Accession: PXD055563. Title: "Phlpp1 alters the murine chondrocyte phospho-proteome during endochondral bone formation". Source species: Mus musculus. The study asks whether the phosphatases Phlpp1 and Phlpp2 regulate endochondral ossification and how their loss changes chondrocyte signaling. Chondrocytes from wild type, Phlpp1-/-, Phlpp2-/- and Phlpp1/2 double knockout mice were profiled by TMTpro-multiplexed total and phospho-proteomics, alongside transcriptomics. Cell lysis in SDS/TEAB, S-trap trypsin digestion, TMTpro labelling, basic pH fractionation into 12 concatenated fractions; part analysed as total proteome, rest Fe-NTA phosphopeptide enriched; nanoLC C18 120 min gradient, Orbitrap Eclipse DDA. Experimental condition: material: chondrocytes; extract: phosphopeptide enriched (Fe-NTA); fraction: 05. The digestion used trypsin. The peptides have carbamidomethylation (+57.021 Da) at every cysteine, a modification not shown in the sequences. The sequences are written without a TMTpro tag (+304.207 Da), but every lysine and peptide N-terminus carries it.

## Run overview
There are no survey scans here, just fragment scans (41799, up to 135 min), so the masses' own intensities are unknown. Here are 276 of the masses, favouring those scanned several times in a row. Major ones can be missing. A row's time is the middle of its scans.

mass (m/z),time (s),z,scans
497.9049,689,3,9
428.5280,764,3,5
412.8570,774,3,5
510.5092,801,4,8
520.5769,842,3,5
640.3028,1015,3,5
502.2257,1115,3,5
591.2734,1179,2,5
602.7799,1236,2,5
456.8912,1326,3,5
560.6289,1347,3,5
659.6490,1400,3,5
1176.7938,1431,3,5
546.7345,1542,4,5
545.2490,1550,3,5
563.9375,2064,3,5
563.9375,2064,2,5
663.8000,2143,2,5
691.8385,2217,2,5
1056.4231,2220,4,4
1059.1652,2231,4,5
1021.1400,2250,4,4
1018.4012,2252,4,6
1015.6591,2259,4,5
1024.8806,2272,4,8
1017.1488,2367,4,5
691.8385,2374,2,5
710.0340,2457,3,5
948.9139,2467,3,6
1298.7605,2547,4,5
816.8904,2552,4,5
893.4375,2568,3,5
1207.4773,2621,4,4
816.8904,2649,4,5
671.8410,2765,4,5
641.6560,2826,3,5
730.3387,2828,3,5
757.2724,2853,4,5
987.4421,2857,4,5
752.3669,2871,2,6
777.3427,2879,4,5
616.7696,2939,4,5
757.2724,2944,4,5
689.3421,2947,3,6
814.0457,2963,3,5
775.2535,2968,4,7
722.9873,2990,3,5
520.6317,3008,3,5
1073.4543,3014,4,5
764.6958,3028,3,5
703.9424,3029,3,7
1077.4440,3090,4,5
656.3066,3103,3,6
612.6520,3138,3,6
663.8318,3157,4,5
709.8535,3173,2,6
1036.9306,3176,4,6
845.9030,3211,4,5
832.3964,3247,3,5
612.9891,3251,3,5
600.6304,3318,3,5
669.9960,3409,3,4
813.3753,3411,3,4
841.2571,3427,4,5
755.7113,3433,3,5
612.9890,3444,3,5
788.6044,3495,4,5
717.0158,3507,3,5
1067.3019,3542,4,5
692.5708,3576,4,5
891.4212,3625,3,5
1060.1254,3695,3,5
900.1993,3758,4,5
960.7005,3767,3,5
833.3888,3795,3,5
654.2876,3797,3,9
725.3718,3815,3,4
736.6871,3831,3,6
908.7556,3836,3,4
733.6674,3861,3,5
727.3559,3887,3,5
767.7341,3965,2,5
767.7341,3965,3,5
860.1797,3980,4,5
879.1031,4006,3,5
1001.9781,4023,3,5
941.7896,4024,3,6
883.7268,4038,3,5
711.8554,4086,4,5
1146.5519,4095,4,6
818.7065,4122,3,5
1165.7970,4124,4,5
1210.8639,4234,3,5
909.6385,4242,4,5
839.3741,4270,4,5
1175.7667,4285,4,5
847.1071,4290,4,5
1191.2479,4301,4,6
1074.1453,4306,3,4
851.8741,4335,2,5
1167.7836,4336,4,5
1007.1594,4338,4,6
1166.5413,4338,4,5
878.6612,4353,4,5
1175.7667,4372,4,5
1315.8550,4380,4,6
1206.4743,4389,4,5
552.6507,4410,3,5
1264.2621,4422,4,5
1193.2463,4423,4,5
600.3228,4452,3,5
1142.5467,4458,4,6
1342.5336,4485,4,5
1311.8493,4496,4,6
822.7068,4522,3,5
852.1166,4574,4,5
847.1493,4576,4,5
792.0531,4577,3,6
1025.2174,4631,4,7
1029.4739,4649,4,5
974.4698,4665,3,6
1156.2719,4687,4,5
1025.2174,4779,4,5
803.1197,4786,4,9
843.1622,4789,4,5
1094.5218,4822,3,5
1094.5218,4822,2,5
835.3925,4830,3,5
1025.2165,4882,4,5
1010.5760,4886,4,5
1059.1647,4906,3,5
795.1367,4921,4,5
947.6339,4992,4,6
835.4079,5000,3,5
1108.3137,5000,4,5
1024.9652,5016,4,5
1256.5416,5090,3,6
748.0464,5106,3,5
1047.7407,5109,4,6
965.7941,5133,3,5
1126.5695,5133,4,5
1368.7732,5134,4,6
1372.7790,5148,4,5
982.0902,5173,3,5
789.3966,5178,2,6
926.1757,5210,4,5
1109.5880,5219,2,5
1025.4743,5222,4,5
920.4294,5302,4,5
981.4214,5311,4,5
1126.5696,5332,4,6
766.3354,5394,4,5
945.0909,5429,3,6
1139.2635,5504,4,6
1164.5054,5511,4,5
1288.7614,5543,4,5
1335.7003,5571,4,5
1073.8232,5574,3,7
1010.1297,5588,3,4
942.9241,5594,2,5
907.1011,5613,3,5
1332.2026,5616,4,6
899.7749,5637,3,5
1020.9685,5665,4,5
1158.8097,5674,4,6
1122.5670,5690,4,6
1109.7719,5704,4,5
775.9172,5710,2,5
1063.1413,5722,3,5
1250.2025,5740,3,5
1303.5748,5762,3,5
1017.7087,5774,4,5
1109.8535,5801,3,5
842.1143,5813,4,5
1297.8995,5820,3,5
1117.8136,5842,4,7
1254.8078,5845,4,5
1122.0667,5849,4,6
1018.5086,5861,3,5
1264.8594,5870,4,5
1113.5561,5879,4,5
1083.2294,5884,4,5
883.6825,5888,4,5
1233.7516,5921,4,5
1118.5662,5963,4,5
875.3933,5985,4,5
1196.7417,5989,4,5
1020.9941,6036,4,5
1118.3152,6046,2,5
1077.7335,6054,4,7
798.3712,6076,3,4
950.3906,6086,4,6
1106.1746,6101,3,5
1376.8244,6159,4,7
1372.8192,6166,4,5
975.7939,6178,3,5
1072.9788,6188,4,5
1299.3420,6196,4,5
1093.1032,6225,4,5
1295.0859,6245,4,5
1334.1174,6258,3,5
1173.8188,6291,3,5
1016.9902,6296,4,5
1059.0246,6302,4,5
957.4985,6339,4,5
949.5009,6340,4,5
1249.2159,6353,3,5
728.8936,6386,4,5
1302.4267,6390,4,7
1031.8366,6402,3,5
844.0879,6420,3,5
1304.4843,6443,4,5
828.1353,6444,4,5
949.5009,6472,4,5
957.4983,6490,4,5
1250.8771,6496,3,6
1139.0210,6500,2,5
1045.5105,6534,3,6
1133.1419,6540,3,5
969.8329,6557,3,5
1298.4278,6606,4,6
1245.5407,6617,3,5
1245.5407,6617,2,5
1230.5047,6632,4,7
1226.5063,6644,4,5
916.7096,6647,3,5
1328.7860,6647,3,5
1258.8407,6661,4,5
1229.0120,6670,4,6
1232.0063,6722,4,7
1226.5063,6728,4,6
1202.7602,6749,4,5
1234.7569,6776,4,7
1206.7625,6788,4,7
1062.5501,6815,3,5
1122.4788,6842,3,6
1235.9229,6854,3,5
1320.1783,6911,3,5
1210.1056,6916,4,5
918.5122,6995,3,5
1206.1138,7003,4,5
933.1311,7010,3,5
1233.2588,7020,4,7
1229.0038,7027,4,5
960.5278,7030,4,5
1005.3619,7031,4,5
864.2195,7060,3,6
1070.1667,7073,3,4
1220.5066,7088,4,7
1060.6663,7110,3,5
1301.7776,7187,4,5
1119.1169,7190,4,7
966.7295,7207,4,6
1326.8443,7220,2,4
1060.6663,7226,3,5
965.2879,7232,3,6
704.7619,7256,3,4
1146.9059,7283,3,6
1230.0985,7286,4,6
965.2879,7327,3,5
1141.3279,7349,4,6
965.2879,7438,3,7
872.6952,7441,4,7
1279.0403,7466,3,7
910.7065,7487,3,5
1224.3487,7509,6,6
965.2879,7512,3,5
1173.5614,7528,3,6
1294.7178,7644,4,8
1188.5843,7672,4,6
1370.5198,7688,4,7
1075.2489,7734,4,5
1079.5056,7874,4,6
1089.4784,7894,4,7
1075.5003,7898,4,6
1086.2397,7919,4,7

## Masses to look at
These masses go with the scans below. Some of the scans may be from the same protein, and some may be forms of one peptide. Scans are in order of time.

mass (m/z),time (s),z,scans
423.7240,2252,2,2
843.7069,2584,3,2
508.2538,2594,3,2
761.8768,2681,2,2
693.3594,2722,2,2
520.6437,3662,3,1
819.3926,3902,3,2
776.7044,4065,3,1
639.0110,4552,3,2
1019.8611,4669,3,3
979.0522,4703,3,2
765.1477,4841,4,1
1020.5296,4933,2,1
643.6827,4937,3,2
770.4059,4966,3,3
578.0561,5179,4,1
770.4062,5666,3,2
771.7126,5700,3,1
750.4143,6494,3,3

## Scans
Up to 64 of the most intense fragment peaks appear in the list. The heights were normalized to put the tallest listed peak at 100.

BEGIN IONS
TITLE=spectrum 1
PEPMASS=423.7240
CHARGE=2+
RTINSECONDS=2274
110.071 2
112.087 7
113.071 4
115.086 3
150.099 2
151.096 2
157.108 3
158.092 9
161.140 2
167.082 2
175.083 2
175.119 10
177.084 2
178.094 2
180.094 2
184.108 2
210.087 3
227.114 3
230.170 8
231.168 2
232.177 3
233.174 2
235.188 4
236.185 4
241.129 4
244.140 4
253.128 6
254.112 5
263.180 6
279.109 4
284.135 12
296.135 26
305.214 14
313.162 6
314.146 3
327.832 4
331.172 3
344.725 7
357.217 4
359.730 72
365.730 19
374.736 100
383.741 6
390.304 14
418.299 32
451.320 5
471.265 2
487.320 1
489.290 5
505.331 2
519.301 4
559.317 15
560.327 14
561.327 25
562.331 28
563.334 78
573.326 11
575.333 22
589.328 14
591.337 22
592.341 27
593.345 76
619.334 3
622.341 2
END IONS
Matched peaks: none made
Sequence: none found

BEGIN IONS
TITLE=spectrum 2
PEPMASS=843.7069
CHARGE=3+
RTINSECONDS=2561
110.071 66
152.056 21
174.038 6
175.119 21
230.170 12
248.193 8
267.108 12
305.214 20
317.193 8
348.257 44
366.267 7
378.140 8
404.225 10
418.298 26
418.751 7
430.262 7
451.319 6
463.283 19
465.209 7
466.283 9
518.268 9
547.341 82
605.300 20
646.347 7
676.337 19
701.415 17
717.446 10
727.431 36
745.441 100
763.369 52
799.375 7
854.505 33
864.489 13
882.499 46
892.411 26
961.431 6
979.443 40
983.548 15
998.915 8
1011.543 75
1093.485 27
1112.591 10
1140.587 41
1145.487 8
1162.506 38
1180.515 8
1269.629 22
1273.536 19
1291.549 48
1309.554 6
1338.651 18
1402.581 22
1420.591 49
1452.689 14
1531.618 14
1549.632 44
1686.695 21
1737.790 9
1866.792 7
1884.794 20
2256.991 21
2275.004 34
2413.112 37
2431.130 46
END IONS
Matched peaks: imm. H = 110.071; y1 = 175.119; internal HE = 267.108; intact tag = 305.214; y3 = 317.193; y4 = 404.225; b1 = 418.298; internal EPTH = 465.209; y5 = 518.268; b2 = 547.341; y6 = 605.300; y7 = 676.337; a4 = 717.446; b4-H2O = 727.431; b4 = 745.441; y8 = 763.369; a5 = 854.505; b5-H2O = 864.489; b5 = 882.499; y9 = 892.411; y10-H2O = 961.431; y10 = 979.443; a6 = 983.548; b6 = 1011.543; y11 = 1093.485; a7 = 1112.591; b7 = 1140.587; y12-H3PO4 = 1162.506; b8 = 1269.629; y13-H3PO4 = 1291.549; b9-H3PO4 = 1338.651; y14-H3PO4 = 1420.591; b10-H3PO4 = 1452.689; y15-H3PO4 = 1549.632; y16-H3PO4 = 1686.695; y18-H3PO4 = 1884.794
Sequence: LEPTHEEES[+79.9663]NSESASNSAAR - 98%

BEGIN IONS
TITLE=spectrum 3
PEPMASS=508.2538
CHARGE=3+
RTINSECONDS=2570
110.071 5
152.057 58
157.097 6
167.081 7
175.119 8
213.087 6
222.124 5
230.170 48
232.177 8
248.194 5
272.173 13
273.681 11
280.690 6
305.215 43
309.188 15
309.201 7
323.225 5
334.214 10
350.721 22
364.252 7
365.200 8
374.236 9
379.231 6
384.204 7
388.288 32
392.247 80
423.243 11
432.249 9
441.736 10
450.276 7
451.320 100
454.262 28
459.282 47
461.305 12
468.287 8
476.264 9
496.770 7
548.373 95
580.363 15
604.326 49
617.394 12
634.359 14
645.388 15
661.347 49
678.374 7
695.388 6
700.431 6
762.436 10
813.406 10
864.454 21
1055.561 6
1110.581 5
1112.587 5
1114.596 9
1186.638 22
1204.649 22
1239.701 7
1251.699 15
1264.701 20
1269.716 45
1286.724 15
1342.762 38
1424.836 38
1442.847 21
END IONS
Matched peaks: intact tag = 305.215; y3-H3PO4^2 = 309.201; a1 = 364.252; b1 = 392.247; y1 = 451.320; a2 = 461.305; y2 = 548.373; b3 = 604.326; y3-H3PO4 = 617.394; b4 = 661.347
Sequence: SPDGM[+15.9949]S[+79.9663]PK - 99%

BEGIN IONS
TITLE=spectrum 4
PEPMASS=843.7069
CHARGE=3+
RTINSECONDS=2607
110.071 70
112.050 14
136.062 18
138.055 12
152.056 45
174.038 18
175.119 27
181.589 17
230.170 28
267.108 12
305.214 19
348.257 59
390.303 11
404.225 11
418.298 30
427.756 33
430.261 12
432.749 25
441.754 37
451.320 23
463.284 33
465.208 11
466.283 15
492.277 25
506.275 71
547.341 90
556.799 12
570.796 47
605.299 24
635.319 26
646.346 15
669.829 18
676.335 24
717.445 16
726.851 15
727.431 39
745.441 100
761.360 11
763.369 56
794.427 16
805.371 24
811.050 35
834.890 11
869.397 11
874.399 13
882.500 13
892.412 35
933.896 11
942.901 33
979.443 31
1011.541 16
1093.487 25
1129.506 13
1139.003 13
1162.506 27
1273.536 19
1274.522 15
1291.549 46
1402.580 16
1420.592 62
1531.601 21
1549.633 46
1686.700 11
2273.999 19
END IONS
The same precursor as scan 2. Shared peaks include scan 2's y1, y4, y6, y7, y8, y9, y10 and y11.
Matched peaks: imm. H = 110.071; y1 = 175.119; internal HE = 267.108; intact tag = 305.214; a1 = 390.303; y4 = 404.225; b1 = 418.298; b5-H2O^2 = 432.749; b5^2 = 441.754; internal EPTH = 465.208; b6^2 = 506.275; b2 = 547.341; b7^2 = 570.796; y6 = 605.299; b8^2 = 635.319; b9-H3PO4^2 = 669.829; y7 = 676.335; a4 = 717.445; b10-H3PO4^2 = 726.851; b4-H2O = 727.431; b4 = 745.441; y8 = 763.369; precursor-H3PO4^3 = 811.050; b12-H3PO4^2 = 834.890; y9-H2O = 874.399; b5 = 882.500; y9 = 892.412; y18-H3PO4^2 = 942.901; y10 = 979.443; b6 = 1011.541; y11 = 1093.487; y12-H3PO4 = 1162.506; y13-H3PO4 = 1291.549; y14-H3PO4 = 1420.592; y15-H3PO4 = 1549.633; y16-H3PO4 = 1686.700
Sequence: LEPTHEEES[+79.9663]NSESASNSAAR - 99%

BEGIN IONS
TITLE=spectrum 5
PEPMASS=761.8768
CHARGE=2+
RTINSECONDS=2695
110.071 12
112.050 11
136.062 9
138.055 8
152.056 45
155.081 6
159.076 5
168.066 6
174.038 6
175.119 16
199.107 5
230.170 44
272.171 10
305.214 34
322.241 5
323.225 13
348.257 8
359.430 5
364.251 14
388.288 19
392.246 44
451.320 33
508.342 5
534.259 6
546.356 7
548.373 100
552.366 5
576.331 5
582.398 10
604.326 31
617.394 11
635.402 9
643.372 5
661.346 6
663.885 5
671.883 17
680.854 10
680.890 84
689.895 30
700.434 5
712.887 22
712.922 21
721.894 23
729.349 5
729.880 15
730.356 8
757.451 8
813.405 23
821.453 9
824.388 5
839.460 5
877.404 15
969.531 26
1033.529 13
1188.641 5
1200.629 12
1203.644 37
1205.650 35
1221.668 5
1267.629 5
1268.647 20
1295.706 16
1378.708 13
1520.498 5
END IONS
The same neutral mass as scan 3, at another charge, but 2 min later. The peaks in common include that scan's b1, b3, b4, y1 and y2.
Matched peaks: intact tag = 305.214; a1 = 364.251; b1 = 392.246; y1 = 451.320; y2 = 548.373; a3 = 576.331; b3 = 604.326; y3-H3PO4 = 617.394; b4 = 661.346; precursor-H3PO4^2 = 712.887; precursor-CH4SO^2 = 729.880; y5-H3PO4 = 821.453; b6-H3PO4 = 877.404; y7-H3PO4 = 1033.529
Sequence: SPDGM[+15.9949]S[+79.9663]PK - 99%

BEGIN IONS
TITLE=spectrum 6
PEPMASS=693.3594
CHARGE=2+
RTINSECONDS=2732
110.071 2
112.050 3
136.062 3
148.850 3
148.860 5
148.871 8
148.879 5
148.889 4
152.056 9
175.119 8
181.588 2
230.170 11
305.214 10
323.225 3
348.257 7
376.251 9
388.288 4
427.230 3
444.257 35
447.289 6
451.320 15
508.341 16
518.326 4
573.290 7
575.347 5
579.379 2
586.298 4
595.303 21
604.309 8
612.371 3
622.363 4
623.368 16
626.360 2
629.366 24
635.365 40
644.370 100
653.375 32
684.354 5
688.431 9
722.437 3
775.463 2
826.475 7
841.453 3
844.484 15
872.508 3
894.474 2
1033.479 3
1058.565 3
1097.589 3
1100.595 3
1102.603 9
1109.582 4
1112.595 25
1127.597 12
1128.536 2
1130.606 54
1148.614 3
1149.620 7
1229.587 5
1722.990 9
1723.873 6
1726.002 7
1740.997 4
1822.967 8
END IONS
Matched peaks: y1 = 175.119; intact tag = 305.214; a1 = 348.257; b1 = 376.251; y4-NH3 = 427.230; y4 = 444.257; b2 = 447.289; b3 = 518.326; b4 = 575.347; precursor-H3PO4^2 = 644.370; precursor-H2O^2 = 684.354; b5 = 688.431; b6 = 775.463; y9-H3PO4 = 841.453; b7-H3PO4 = 844.484
Sequence: AAAGISS[+79.9663]PATR - 98%

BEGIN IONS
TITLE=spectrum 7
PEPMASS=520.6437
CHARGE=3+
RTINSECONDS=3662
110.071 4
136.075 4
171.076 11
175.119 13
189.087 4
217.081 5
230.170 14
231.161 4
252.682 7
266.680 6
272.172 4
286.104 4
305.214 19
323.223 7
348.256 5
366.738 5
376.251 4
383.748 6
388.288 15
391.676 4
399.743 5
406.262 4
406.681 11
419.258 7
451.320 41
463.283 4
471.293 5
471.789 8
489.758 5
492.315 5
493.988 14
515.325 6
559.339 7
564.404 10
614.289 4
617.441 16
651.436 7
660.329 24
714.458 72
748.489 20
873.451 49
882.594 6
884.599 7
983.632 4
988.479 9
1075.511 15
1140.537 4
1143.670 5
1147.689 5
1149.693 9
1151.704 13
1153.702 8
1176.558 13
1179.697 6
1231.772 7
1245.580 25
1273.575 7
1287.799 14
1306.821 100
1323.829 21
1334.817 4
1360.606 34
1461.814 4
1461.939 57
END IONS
Matched peaks: b1^2 = 231.161; b2^2 = 266.680; intact tag = 305.214; b3^2 = 323.223; b5-H3PO4^2 = 406.262; y1 = 451.320; b6-H2O^2 = 489.758; b2-NH3 = 515.325; y2 = 564.404; a3 = 617.441; y3 = 651.436; b4-H3PO4 = 714.458; y4 = 748.489
Sequence: RAIS[+79.9663]PSIK - 99%

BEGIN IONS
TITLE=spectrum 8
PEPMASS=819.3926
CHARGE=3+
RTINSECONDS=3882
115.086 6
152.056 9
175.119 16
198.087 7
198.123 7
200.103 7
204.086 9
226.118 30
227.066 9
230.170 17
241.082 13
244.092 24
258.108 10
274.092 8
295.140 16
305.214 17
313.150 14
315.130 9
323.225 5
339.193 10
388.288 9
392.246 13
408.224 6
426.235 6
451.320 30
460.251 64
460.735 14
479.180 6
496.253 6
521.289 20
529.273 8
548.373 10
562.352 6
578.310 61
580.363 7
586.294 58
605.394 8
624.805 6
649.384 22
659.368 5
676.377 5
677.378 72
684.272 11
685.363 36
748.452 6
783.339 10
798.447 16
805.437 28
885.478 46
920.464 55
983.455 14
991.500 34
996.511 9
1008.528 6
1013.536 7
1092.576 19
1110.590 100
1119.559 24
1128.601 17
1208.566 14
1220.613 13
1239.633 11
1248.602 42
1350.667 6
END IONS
Matched peaks: y1 = 175.119; internal PQ-CO = 198.123; internal AQ = 200.103; internal PQ = 226.118; internal QD = 244.092; internal QE = 258.108; internal PQS-H2O = 295.140; intact tag = 305.214; internal PQS = 313.150; internal QDA = 315.130; b1 = 392.246; internal PQSL = 426.235; y4 = 460.251; b2 = 521.289; y5-H3PO4 = 529.273; b3 = 578.310; y6-H3PO4 = 586.294; a4 = 649.384; b4-H2O = 659.368; b4 = 677.378; y6 = 684.272; y7-H3PO4 = 685.363; y7 = 783.339; y8-H3PO4 = 798.447; b5 = 805.437; y9-H3PO4 = 885.478; b6 = 920.464; y9 = 983.455; b7 = 991.500; y10-H3PO4 = 1013.536; y11-H3PO4 = 1110.590; b8 = 1119.559; y11 = 1208.566; a9 = 1220.613; y12-H3PO4 = 1239.633; b9 = 1248.602
Sequence: SEGVQDAQEPQSLVGS[+79.9663]PSTR - 99%

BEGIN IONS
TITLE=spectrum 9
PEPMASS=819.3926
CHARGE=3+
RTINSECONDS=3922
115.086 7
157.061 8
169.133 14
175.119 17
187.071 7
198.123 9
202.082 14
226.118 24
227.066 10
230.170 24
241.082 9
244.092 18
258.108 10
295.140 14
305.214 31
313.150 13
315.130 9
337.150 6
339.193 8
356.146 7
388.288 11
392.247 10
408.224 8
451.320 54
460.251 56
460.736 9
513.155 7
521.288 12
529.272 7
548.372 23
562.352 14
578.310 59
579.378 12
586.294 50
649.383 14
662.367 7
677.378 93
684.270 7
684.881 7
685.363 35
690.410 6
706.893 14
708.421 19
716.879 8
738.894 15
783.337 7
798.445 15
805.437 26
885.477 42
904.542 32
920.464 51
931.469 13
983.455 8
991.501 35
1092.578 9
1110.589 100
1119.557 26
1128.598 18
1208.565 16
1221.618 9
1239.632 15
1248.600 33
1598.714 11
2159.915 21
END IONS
Same precursor as scan 8. Shared peaks include scan 8's b8, b9, y1, y4, y6, y7, y9 and y11.
Matched peaks: y1 = 175.119; internal EG = 187.071; internal PQ-CO = 198.123; internal PQ = 226.118; internal QD = 244.092; internal QE = 258.108; internal PQS-H2O = 295.140; intact tag = 305.214; internal PQS = 313.150; internal QDA = 315.130; b1 = 392.247; y4 = 460.251; b2 = 521.288; y5-H3PO4 = 529.272; b3 = 578.310; y6-H3PO4 = 586.294; a4 = 649.383; b4 = 677.378; y6 = 684.270; y7-H3PO4 = 685.363; y7 = 783.337; y8-H3PO4 = 798.445; b5 = 805.437; y9-H3PO4 = 885.477; b6 = 920.464; y9 = 983.455; b7 = 991.501; y11-H3PO4 = 1110.589; b8 = 1119.557; y11 = 1208.565; y12-H3PO4 = 1239.632; b9 = 1248.600
Sequence: SEGVQDAQEPQSLVGS[+79.9663]PSTR - 99%

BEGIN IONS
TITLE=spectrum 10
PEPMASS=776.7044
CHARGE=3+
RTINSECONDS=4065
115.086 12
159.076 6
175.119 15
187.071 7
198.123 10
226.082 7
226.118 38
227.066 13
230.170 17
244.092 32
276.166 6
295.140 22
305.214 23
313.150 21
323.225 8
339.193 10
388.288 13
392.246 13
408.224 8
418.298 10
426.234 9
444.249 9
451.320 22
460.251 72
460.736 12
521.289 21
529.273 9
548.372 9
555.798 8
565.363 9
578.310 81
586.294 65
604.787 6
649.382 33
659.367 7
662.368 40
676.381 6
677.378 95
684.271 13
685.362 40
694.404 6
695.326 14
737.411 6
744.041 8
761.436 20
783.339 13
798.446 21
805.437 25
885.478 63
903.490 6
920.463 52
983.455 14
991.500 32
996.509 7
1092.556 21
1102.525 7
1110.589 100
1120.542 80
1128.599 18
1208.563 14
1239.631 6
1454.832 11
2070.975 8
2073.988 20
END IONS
Matched peaks: internal EG-CO = 159.076; y1 = 175.119; internal EG = 187.071; internal PQ-CO = 198.123; internal PQ = 226.118; internal QD = 244.092; y2 = 276.166; internal PQS-H2O = 295.140; intact tag = 305.214; internal PQS = 313.150; b1 = 392.246; internal PQSL = 426.234; y4 = 460.251; b2 = 521.289; y5-H3PO4 = 529.273; y11-H3PO4^2 = 555.798; b3 = 578.310; y6-H3PO4 = 586.294; y11^2 = 604.787; a4 = 649.382; b4-H2O = 659.367; b4 = 677.378; y6 = 684.271; y7-H3PO4 = 685.362; precursor-H3PO4^3 = 744.041; y7 = 783.339; y8-H3PO4 = 798.446; b5 = 805.437; y9-H3PO4 = 885.478; b6 = 920.463; y9 = 983.455; b7 = 991.500; b8-H2O = 1102.525; y11-H3PO4 = 1110.589; b8 = 1120.542; y11 = 1208.563; y12-H3PO4 = 1239.631
Sequence: SEGVQDAEPQSLVGS[+79.9663]PSTR - 99%

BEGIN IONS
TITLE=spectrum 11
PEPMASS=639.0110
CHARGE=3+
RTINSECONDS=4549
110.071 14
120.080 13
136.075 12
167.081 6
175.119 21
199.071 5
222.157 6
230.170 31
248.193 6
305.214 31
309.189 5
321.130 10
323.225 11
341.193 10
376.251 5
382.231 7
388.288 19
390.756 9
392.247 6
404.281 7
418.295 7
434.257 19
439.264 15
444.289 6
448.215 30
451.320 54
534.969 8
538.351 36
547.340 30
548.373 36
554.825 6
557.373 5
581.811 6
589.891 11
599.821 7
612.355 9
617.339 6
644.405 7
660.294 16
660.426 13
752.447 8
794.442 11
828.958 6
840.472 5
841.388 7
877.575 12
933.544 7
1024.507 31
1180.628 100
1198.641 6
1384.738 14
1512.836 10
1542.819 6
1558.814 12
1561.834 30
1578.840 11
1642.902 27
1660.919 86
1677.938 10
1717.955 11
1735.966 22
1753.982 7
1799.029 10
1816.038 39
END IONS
Matched peaks: imm. F = 120.080; intact tag = 305.214; b5-H3PO4^2 = 439.264; y1 = 451.320; y2 = 538.351; b2-NH3 = 557.373; b3-NH3 = 644.405; y4 = 752.447; b8-H3PO4 = 1180.628
Sequence: RISFS[+79.9663]TSDVSK - 90%

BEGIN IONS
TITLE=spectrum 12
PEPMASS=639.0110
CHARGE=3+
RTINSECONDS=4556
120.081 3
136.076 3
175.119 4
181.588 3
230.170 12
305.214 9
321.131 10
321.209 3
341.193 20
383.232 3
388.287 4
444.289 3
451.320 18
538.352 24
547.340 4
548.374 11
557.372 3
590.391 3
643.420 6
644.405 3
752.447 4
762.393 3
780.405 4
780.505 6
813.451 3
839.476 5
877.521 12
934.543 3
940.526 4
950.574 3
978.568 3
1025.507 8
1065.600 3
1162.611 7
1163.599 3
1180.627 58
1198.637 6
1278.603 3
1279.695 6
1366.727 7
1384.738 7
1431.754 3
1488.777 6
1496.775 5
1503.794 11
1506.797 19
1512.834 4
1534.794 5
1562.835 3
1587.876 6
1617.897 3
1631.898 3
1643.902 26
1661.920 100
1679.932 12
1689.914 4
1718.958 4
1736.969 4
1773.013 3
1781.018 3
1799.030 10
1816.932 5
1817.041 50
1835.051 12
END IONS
The same precursor as scan 11 and at about the same time. Shared peaks include scan 11's y1, y2 and y4.
Matched peaks: imm. F = 120.081; intact tag = 305.214; y1 = 451.320; y2 = 538.352; b2-NH3 = 557.372; b3-H2O = 643.420; b3-NH3 = 644.405; y4 = 752.447; y5 = 839.476; b5-H3PO4 = 877.521; y6 = 940.526; b6-H3PO4 = 978.568; b7-H3PO4 = 1065.600; b8-H3PO4 = 1180.627; b8 = 1278.603; b9-H3PO4 = 1279.695; b10-H3PO4 = 1366.727
Sequence: RISFS[+79.9663]TSDVSK - 90%; alternatively RIS[+79.9663]FSTSDVSK - 5%
The peaks do not settle the modification site.

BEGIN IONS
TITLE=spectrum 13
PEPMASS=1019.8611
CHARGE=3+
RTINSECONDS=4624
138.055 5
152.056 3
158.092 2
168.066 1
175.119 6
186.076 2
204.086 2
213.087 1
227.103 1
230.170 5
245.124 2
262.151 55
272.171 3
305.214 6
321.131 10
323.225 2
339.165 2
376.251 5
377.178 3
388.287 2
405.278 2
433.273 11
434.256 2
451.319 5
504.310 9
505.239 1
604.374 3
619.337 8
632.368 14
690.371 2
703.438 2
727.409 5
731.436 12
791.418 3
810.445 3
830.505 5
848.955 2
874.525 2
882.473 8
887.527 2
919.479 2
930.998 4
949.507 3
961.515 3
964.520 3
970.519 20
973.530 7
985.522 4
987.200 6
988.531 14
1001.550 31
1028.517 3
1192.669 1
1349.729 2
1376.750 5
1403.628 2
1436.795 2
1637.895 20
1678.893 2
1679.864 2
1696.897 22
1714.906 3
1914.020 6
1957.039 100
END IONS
Matched peaks: y1-NH3 = 158.092; y1 = 175.119; y2-NH3 = 245.124; y2 = 262.151; intact tag = 305.214; y3 = 377.178; a1 = 405.278; b1 = 433.273; b2 = 504.310; a3 = 604.374; b3 = 632.368; a4 = 703.438; y13^2 = 727.409; b4 = 731.436; y15-H2O^2 = 810.445; b5 = 830.505; y17-H3PO4^2 = 882.473; b6 = 887.527; y18-H3PO4^2 = 930.998; y9 = 973.530; b7-NH3 = 985.522; precursor-H3PO4^3 = 987.200; y19^2 = 1028.517; b24-H3PO4^2 = 1349.729; y13-NH3 = 1436.795; y15 = 1637.895
Sequence: QAQVVGDPPGS[+79.9663]PSPVQRPTTLALDSR - 60%; alternatively QAQVVGDPPGSPS[+79.9663]PVQRPTTLALDSR - 40%
The peaks do not settle the modification site.

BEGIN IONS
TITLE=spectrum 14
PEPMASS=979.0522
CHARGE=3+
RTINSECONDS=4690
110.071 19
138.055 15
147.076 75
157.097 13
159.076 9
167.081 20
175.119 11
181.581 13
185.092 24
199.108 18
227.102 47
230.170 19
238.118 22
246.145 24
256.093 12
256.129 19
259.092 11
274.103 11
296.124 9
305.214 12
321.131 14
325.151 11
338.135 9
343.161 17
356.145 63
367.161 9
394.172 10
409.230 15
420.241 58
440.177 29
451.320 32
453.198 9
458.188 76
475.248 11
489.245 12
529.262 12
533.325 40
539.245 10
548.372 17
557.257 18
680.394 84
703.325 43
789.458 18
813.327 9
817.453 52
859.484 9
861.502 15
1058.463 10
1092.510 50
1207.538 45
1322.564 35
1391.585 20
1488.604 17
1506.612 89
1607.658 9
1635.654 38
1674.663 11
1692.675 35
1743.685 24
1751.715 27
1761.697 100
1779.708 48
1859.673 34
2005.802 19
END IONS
Matched peaks: imm. H = 110.071; y1 = 147.076; internal PS-CO = 157.097; internal SA = 159.076; internal PS-H2O = 167.081; internal PS = 185.092; internal PE-CO = 199.108; internal PE = 227.102; internal PSA-H2O = 238.118; y2 = 246.145; internal ASD-H2O = 256.093; internal PSA = 256.129; internal EE = 259.092; internal ASD = 274.103; intact tag = 305.214; internal PEE-H2O = 338.135; y3-H2O = 343.161; internal PEE = 356.145; b4^2 = 409.230; b1 = 420.241; internal PEEP = 453.198; internal PSASD = 458.188; b5^2 = 489.245; b2 = 533.325; internal PSASDV = 557.257; b3 = 680.394; y7 = 703.325; a4 = 789.458; b4 = 817.453; y10 = 1058.463; b6 = 1092.510; b7 = 1207.538; b8 = 1322.564; b9-H2O = 1391.585; b10-H2O = 1506.612; b11-H2O = 1635.654; b12-H2O = 1692.675; b13-H3PO4 = 1779.708; b13-H2O = 1859.673; b15-H3PO4 = 2005.802
Sequence: DIFHCDDDSDEGS[+79.9663]PEEPSASDVQ - 65%; alternatively DIFHCDDDS[+79.9663]DEGSPEEPSASDVQ - 30%
The peaks do not settle the modification site.

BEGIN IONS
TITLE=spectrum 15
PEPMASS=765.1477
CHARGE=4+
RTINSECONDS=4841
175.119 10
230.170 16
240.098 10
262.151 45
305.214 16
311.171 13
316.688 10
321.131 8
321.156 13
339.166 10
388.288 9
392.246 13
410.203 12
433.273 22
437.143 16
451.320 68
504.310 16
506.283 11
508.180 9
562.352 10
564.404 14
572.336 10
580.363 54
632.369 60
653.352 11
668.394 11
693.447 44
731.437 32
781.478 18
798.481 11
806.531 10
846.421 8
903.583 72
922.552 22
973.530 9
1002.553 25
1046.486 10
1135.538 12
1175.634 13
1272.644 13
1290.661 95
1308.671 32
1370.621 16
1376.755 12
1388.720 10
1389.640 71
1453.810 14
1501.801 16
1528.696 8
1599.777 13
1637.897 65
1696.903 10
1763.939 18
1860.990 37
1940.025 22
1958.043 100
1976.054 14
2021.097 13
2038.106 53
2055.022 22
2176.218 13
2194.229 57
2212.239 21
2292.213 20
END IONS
Matched peaks: y1 = 175.119; y2 = 262.151; intact tag = 305.214; b1 = 433.273; b2 = 504.310; b3 = 632.369; b4 = 731.437; y9 = 973.530; b7 = 1002.553; y13 = 1453.810; y15 = 1637.897; y17-H3PO4 = 1763.939; y18-H3PO4 = 1860.990; y19-H3PO4 = 1958.043
Sequence: QAQVVGDPPGS[+79.9663]PSPVQRPTTLALDSR - 85%

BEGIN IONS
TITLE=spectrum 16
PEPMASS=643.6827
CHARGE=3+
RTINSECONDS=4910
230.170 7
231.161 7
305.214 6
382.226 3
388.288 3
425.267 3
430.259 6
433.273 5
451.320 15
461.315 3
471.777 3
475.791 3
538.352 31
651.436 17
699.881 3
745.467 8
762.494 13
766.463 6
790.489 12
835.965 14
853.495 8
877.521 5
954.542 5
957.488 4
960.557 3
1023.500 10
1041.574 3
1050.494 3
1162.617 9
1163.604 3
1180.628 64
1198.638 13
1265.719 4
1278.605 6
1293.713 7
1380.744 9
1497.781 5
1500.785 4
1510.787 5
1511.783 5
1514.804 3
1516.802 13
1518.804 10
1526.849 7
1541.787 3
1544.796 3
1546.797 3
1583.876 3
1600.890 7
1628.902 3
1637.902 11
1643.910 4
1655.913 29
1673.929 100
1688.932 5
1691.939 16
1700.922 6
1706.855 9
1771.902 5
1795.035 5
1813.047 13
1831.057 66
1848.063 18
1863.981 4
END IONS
Matched peaks: b1^2 = 231.161; intact tag = 305.214; y1 = 451.320; b1 = 461.315; y2 = 538.352; y3 = 651.436; y4 = 766.463; b4-H3PO4 = 790.489; y5 = 853.495; b5-H3PO4 = 877.521; y6 = 954.542; b5-H2O = 957.488; y7 = 1041.574; b8-H3PO4 = 1180.628; b8 = 1278.605; b9-H3PO4 = 1293.713; b10-H3PO4 = 1380.744
Sequence: RIS[+79.9663]FSTSDISK - 95%

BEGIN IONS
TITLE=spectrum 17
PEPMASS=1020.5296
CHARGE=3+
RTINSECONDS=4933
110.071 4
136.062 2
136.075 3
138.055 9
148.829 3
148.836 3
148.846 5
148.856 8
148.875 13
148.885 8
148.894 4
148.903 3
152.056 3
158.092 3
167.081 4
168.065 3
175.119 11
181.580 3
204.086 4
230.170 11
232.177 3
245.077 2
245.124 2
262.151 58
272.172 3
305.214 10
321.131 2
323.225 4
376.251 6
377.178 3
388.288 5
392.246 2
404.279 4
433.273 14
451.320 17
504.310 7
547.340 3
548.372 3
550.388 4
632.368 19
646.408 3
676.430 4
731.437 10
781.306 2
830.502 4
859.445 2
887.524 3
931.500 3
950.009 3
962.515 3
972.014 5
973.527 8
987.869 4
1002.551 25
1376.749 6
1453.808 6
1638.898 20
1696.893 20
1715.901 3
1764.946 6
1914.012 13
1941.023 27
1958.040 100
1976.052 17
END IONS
Matched peaks: y1-NH3 = 158.092; y1 = 175.119; y2-NH3 = 245.124; y2 = 262.151; intact tag = 305.214; y3 = 377.178; b1 = 433.273; b2 = 504.310; b3 = 632.368; b4 = 731.437; b5 = 830.502; b6 = 887.524; y9 = 973.527; b7 = 1002.551; y13 = 1453.808; y19-H3PO4 = 1958.040
Sequence: QAQVVGDPPGSPS[+79.9663]PVQRPTTLALDSR isolated at M+2 - 65%; alternatively QAQVVGDPPGS[+79.9663]PSPVQRPTTLALDSR isolated at M+2 - 30%
The peaks do not settle the modification site.

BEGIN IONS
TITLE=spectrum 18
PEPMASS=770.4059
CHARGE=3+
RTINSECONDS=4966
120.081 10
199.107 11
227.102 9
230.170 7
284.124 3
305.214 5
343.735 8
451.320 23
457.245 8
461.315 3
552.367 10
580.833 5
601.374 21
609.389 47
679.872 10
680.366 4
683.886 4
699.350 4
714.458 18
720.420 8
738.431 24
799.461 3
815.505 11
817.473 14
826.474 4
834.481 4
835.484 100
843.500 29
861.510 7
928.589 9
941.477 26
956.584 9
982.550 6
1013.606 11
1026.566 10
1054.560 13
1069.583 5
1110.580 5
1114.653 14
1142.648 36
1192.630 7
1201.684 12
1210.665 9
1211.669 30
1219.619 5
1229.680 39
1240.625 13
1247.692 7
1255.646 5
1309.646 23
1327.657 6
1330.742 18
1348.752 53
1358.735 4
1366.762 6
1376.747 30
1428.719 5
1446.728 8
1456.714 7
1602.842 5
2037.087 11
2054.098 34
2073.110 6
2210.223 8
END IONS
Matched peaks: imm. F = 120.081; internal PE-CO = 199.107; internal PE = 227.102; internal PEG = 284.124; intact tag = 305.214; y1 = 451.320; b1 = 461.315; y2 = 552.367; b3-H3PO4 = 601.374; y3 = 609.389; b3 = 699.350; b4-H3PO4 = 714.458; y4-H2O = 720.420; y4 = 738.431; y5-H2O = 817.473; y5 = 835.484; b5-H3PO4 = 843.500; b5 = 941.477; b6-H3PO4 = 956.584; y6 = 982.550; b7-H3PO4 = 1013.606; a6 = 1026.566; b6 = 1054.560; y7 = 1069.583; b8-H3PO4 = 1142.648; b9-H3PO4 = 1229.680; b8 = 1240.625; y9 = 1255.646; b9-H2O = 1309.646; b9 = 1327.657; b10-H3PO4 = 1376.747; b10-H2O = 1456.714; b12-H3PO4 = 1602.842
Sequence: RAS[+79.9663]LEIGESFPEGTK - 99%

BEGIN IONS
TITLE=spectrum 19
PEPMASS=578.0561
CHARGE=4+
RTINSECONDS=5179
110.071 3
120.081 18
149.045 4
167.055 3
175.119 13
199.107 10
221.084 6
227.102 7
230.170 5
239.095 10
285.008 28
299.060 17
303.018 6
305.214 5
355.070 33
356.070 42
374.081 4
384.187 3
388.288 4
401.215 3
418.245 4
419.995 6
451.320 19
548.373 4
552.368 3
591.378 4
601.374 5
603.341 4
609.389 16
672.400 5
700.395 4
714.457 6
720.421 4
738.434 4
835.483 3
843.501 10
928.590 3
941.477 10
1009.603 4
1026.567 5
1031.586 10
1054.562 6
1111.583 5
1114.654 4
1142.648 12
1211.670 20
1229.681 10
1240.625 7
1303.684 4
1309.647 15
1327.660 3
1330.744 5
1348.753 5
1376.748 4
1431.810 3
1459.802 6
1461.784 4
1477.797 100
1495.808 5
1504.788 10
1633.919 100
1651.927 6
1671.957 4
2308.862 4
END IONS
The same neutral mass as scan 18, in a different charge state, but 4 min later. Recurring here: scan 18's b6, b8, b9, y1, y2, y3, y4 and y5.
Matched peaks: imm. F = 120.081; intact tag = 305.214; y5^2 = 418.245; y1 = 451.320; y2 = 552.368; y3-H2O = 591.378; b3-H3PO4 = 601.374; y3 = 609.389; b4-H3PO4 = 714.457; y4-H2O = 720.421; y4 = 738.434; y5 = 835.483; b5-H3PO4 = 843.501; b5 = 941.477; a6 = 1026.567; b6 = 1054.562; b7 = 1111.583; b8-H3PO4 = 1142.648; b9-H3PO4 = 1229.681; b8 = 1240.625; b9-H2O = 1309.647; b9 = 1327.660; b10-H3PO4 = 1376.748
Sequence: RAS[+79.9663]LEIGESFPEGTK - 99%

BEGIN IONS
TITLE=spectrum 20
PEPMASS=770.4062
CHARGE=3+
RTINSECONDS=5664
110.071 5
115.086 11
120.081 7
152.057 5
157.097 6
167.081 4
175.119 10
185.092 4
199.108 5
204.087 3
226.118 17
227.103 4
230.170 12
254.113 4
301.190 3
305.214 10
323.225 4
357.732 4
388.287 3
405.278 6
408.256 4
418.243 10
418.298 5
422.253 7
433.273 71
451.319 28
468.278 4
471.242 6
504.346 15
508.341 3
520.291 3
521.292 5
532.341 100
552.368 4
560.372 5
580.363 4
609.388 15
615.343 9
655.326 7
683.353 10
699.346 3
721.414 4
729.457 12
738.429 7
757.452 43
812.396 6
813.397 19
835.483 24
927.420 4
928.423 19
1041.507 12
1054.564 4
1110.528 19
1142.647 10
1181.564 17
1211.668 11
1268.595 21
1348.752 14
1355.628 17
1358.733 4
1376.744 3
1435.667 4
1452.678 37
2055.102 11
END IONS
The same precursor as scan 18, but 12 min later. Shared peaks include scan 18's b3, b6, y1, y2, y3, y4 and y5.
Matched peaks: imm. F = 120.081; b3-H3PO4^2 = 301.190; intact tag = 305.214; b4-H3PO4^2 = 357.732; y5^2 = 418.243; b5-H3PO4^2 = 422.253; y1 = 451.319; b5^2 = 471.242; y2 = 552.368; y3 = 609.388; b9-H3PO4^2 = 615.343; b9-H2O^2 = 655.326; b3 = 699.346; y4 = 738.429; y5 = 835.483; b6 = 1054.564; b8-H3PO4 = 1142.647; b10-H3PO4 = 1376.744
Sequence: RAS[+79.9663]LEIGESFPEGTK - 99%

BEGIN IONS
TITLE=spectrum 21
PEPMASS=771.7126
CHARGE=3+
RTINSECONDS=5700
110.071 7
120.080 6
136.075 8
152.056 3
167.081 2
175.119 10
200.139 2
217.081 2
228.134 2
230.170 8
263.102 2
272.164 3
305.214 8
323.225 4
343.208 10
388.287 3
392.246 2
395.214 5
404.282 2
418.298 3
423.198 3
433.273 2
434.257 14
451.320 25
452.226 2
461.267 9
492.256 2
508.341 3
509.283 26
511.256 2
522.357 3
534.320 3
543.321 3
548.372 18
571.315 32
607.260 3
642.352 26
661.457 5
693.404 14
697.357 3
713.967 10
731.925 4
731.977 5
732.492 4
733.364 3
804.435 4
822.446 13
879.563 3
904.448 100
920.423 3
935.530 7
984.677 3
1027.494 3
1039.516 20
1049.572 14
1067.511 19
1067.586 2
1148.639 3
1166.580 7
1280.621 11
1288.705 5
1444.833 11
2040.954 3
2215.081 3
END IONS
Matched peaks: imm. H = 110.071; imm. F = 120.080; imm. Y = 136.075; y1 = 175.119; internal NI-CO = 200.139; internal NI = 228.134; internal FD = 263.102; intact tag = 305.214; y3 = 343.208; b4^2 = 395.214; b1 = 434.257; y5-H3PO4 = 509.283; a2 = 543.321; b2 = 571.315; y5 = 607.260; b3 = 642.352; y7-H3PO4 = 693.404; b9^2 = 697.357; y8-H3PO4 = 822.446; b5 = 904.448; y8 = 920.423; y9-H3PO4 = 935.530; a6 = 1039.516; y10-H3PO4 = 1049.572; b6 = 1067.511; y11-H3PO4 = 1148.639; b7 = 1166.580; b8 = 1280.621
Sequence: EHAFDYVNIEALPS[+79.9663]PAR - 99%

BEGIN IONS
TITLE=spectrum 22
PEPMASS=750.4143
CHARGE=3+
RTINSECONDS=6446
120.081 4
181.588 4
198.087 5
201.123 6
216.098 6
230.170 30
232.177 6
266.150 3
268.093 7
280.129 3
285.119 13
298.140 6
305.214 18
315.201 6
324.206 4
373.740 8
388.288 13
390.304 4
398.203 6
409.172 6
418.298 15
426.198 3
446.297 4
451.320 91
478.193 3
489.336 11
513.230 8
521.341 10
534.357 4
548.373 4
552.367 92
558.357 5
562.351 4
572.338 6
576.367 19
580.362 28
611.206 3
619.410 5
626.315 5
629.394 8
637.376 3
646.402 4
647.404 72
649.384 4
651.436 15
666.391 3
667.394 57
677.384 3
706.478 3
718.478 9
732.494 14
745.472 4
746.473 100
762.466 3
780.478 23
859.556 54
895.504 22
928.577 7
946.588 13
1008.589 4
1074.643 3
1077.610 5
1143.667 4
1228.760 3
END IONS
Matched peaks: internal SQ-H2O = 198.087; internal LS = 201.123; internal SQ = 216.098; intact tag = 305.214; a1 = 390.304; b1 = 418.298; y1 = 451.320; b2 = 489.336; a3 = 548.373; b3-H2O = 558.357; y2-H2O = 562.351; b3 = 576.367; y2 = 580.362; a4 = 619.410; b4-H2O = 629.394; b4 = 647.404; y3-H2O = 649.384; y3 = 667.394; a5 = 718.478; b5 = 746.473; y4-H2O = 762.466; y4 = 780.478; b6 = 859.556; y5 = 895.504; b7-H2O = 928.577; b7 = 946.588; y6 = 1008.589; b8 = 1074.643; y7-H3PO4 = 1077.610; b9-H3PO4 = 1143.667
Sequence: LASAVLSQS[+79.9663]LDLSEK - 99%

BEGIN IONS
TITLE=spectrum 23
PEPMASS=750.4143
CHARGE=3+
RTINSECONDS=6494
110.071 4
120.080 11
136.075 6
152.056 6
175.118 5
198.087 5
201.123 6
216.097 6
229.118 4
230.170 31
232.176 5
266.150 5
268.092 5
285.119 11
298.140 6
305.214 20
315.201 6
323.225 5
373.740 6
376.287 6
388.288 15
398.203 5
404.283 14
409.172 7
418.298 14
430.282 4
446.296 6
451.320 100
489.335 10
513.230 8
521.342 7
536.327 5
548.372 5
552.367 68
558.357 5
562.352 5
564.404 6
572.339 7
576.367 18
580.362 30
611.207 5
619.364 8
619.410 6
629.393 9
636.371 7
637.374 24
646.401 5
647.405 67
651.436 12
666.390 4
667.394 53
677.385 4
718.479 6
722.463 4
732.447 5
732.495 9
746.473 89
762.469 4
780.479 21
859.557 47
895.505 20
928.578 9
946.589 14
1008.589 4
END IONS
The same precursor as scan 22. Shared peaks include scan 22's b6, b7, y1, y2, y3, y4, y5 and y6.
Matched peaks: internal SQ-H2O = 198.087; internal LS = 201.123; internal SQ = 216.097; internal LD = 229.118; intact tag = 305.214; b1 = 418.298; y1 = 451.320; b2 = 489.335; a3 = 548.372; b3-H2O = 558.357; y2-H2O = 562.352; b3 = 576.367; y2 = 580.362; a4 = 619.410; b4-H2O = 629.393; b4 = 647.405; y3 = 667.394; a5 = 718.479; b5 = 746.473; y4-H2O = 762.469; y4 = 780.479; b6 = 859.557; y5 = 895.505; b7-H2O = 928.578; b7 = 946.589; y6 = 1008.589
Sequence: LASAVLSQS[+79.9663]LDLSEK - 98%

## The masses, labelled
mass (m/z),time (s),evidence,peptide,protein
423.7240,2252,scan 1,unknown,-
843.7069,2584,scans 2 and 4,LEPTHEEES[+79.9663]NSESASNSAAR,Ttf1
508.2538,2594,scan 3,SPDGM[+15.9949]S[+79.9663]PK,Myo9b
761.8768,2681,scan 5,SPDGM[+15.9949]S[+79.9663]PK,Myo9b
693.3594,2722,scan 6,AAAGISS[+79.9663]PATR,a variant or close relative of Myo9b
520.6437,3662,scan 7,RAIS[+79.9663]PSIK,Ints1
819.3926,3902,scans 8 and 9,SEGVQDAQEPQSLVGS[+79.9663]PSTR,a variant or close relative of Arhgef12
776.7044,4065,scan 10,SEGVQDAEPQSLVGS[+79.9663]PSTR,Arhgef12
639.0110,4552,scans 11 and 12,RISFS[+79.9663]TSDVSK (site uncertain),a variant or close relative of Myo9b
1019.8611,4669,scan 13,QAQVVGDPPGS[+79.9663]PSPVQRPTTLALDSR (site uncertain),Myo9b
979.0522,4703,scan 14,DIFHCDDDSDEGS[+79.9663]PEEPSASDVQ (site uncertain),Ttf1
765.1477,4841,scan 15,QAQVVGDPPGS[+79.9663]PSPVQRPTTLALDSR,Myo9b
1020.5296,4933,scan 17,QAQVVGDPPGSPS[+79.9663]PVQRPTTLALDSR isolated at M+2 (site uncertain),Myo9b
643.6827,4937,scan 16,RIS[+79.9663]FSTSDISK,Myo9b
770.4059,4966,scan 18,RAS[+79.9663]LEIGESFPEGTK,Myo9b
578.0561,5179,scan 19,RAS[+79.9663]LEIGESFPEGTK,Myo9b
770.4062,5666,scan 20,RAS[+79.9663]LEIGESFPEGTK,Myo9b
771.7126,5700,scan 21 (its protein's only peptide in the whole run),EHAFDYVNIEALPS[+79.9663]PAR,Rwdd2b (rests on one peptide)
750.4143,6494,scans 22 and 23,LASAVLSQS[+79.9663]LDLSEK,Myo9b

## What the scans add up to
- Scans 2, 4 and 14: 2 peptides of Transcription termination factor 1 (Ttf1, Q62187). These scans cover residues 429-448 and 837-859 of its 859 residues.
- Scans 3, 5, 6, 11, 12, 13, 15, 16, 17, 18, 19, 20, 22 and 23: 7 peptides of Unconventional myosin-IXb (Myo9b, Q9QY06) or of its close relatives.
- Scans 8, 9 and 10: 2 peptides of Rho guanine nucleotide exchange factor 12 (Arhgef12, Q8R4H2) or of its close relatives.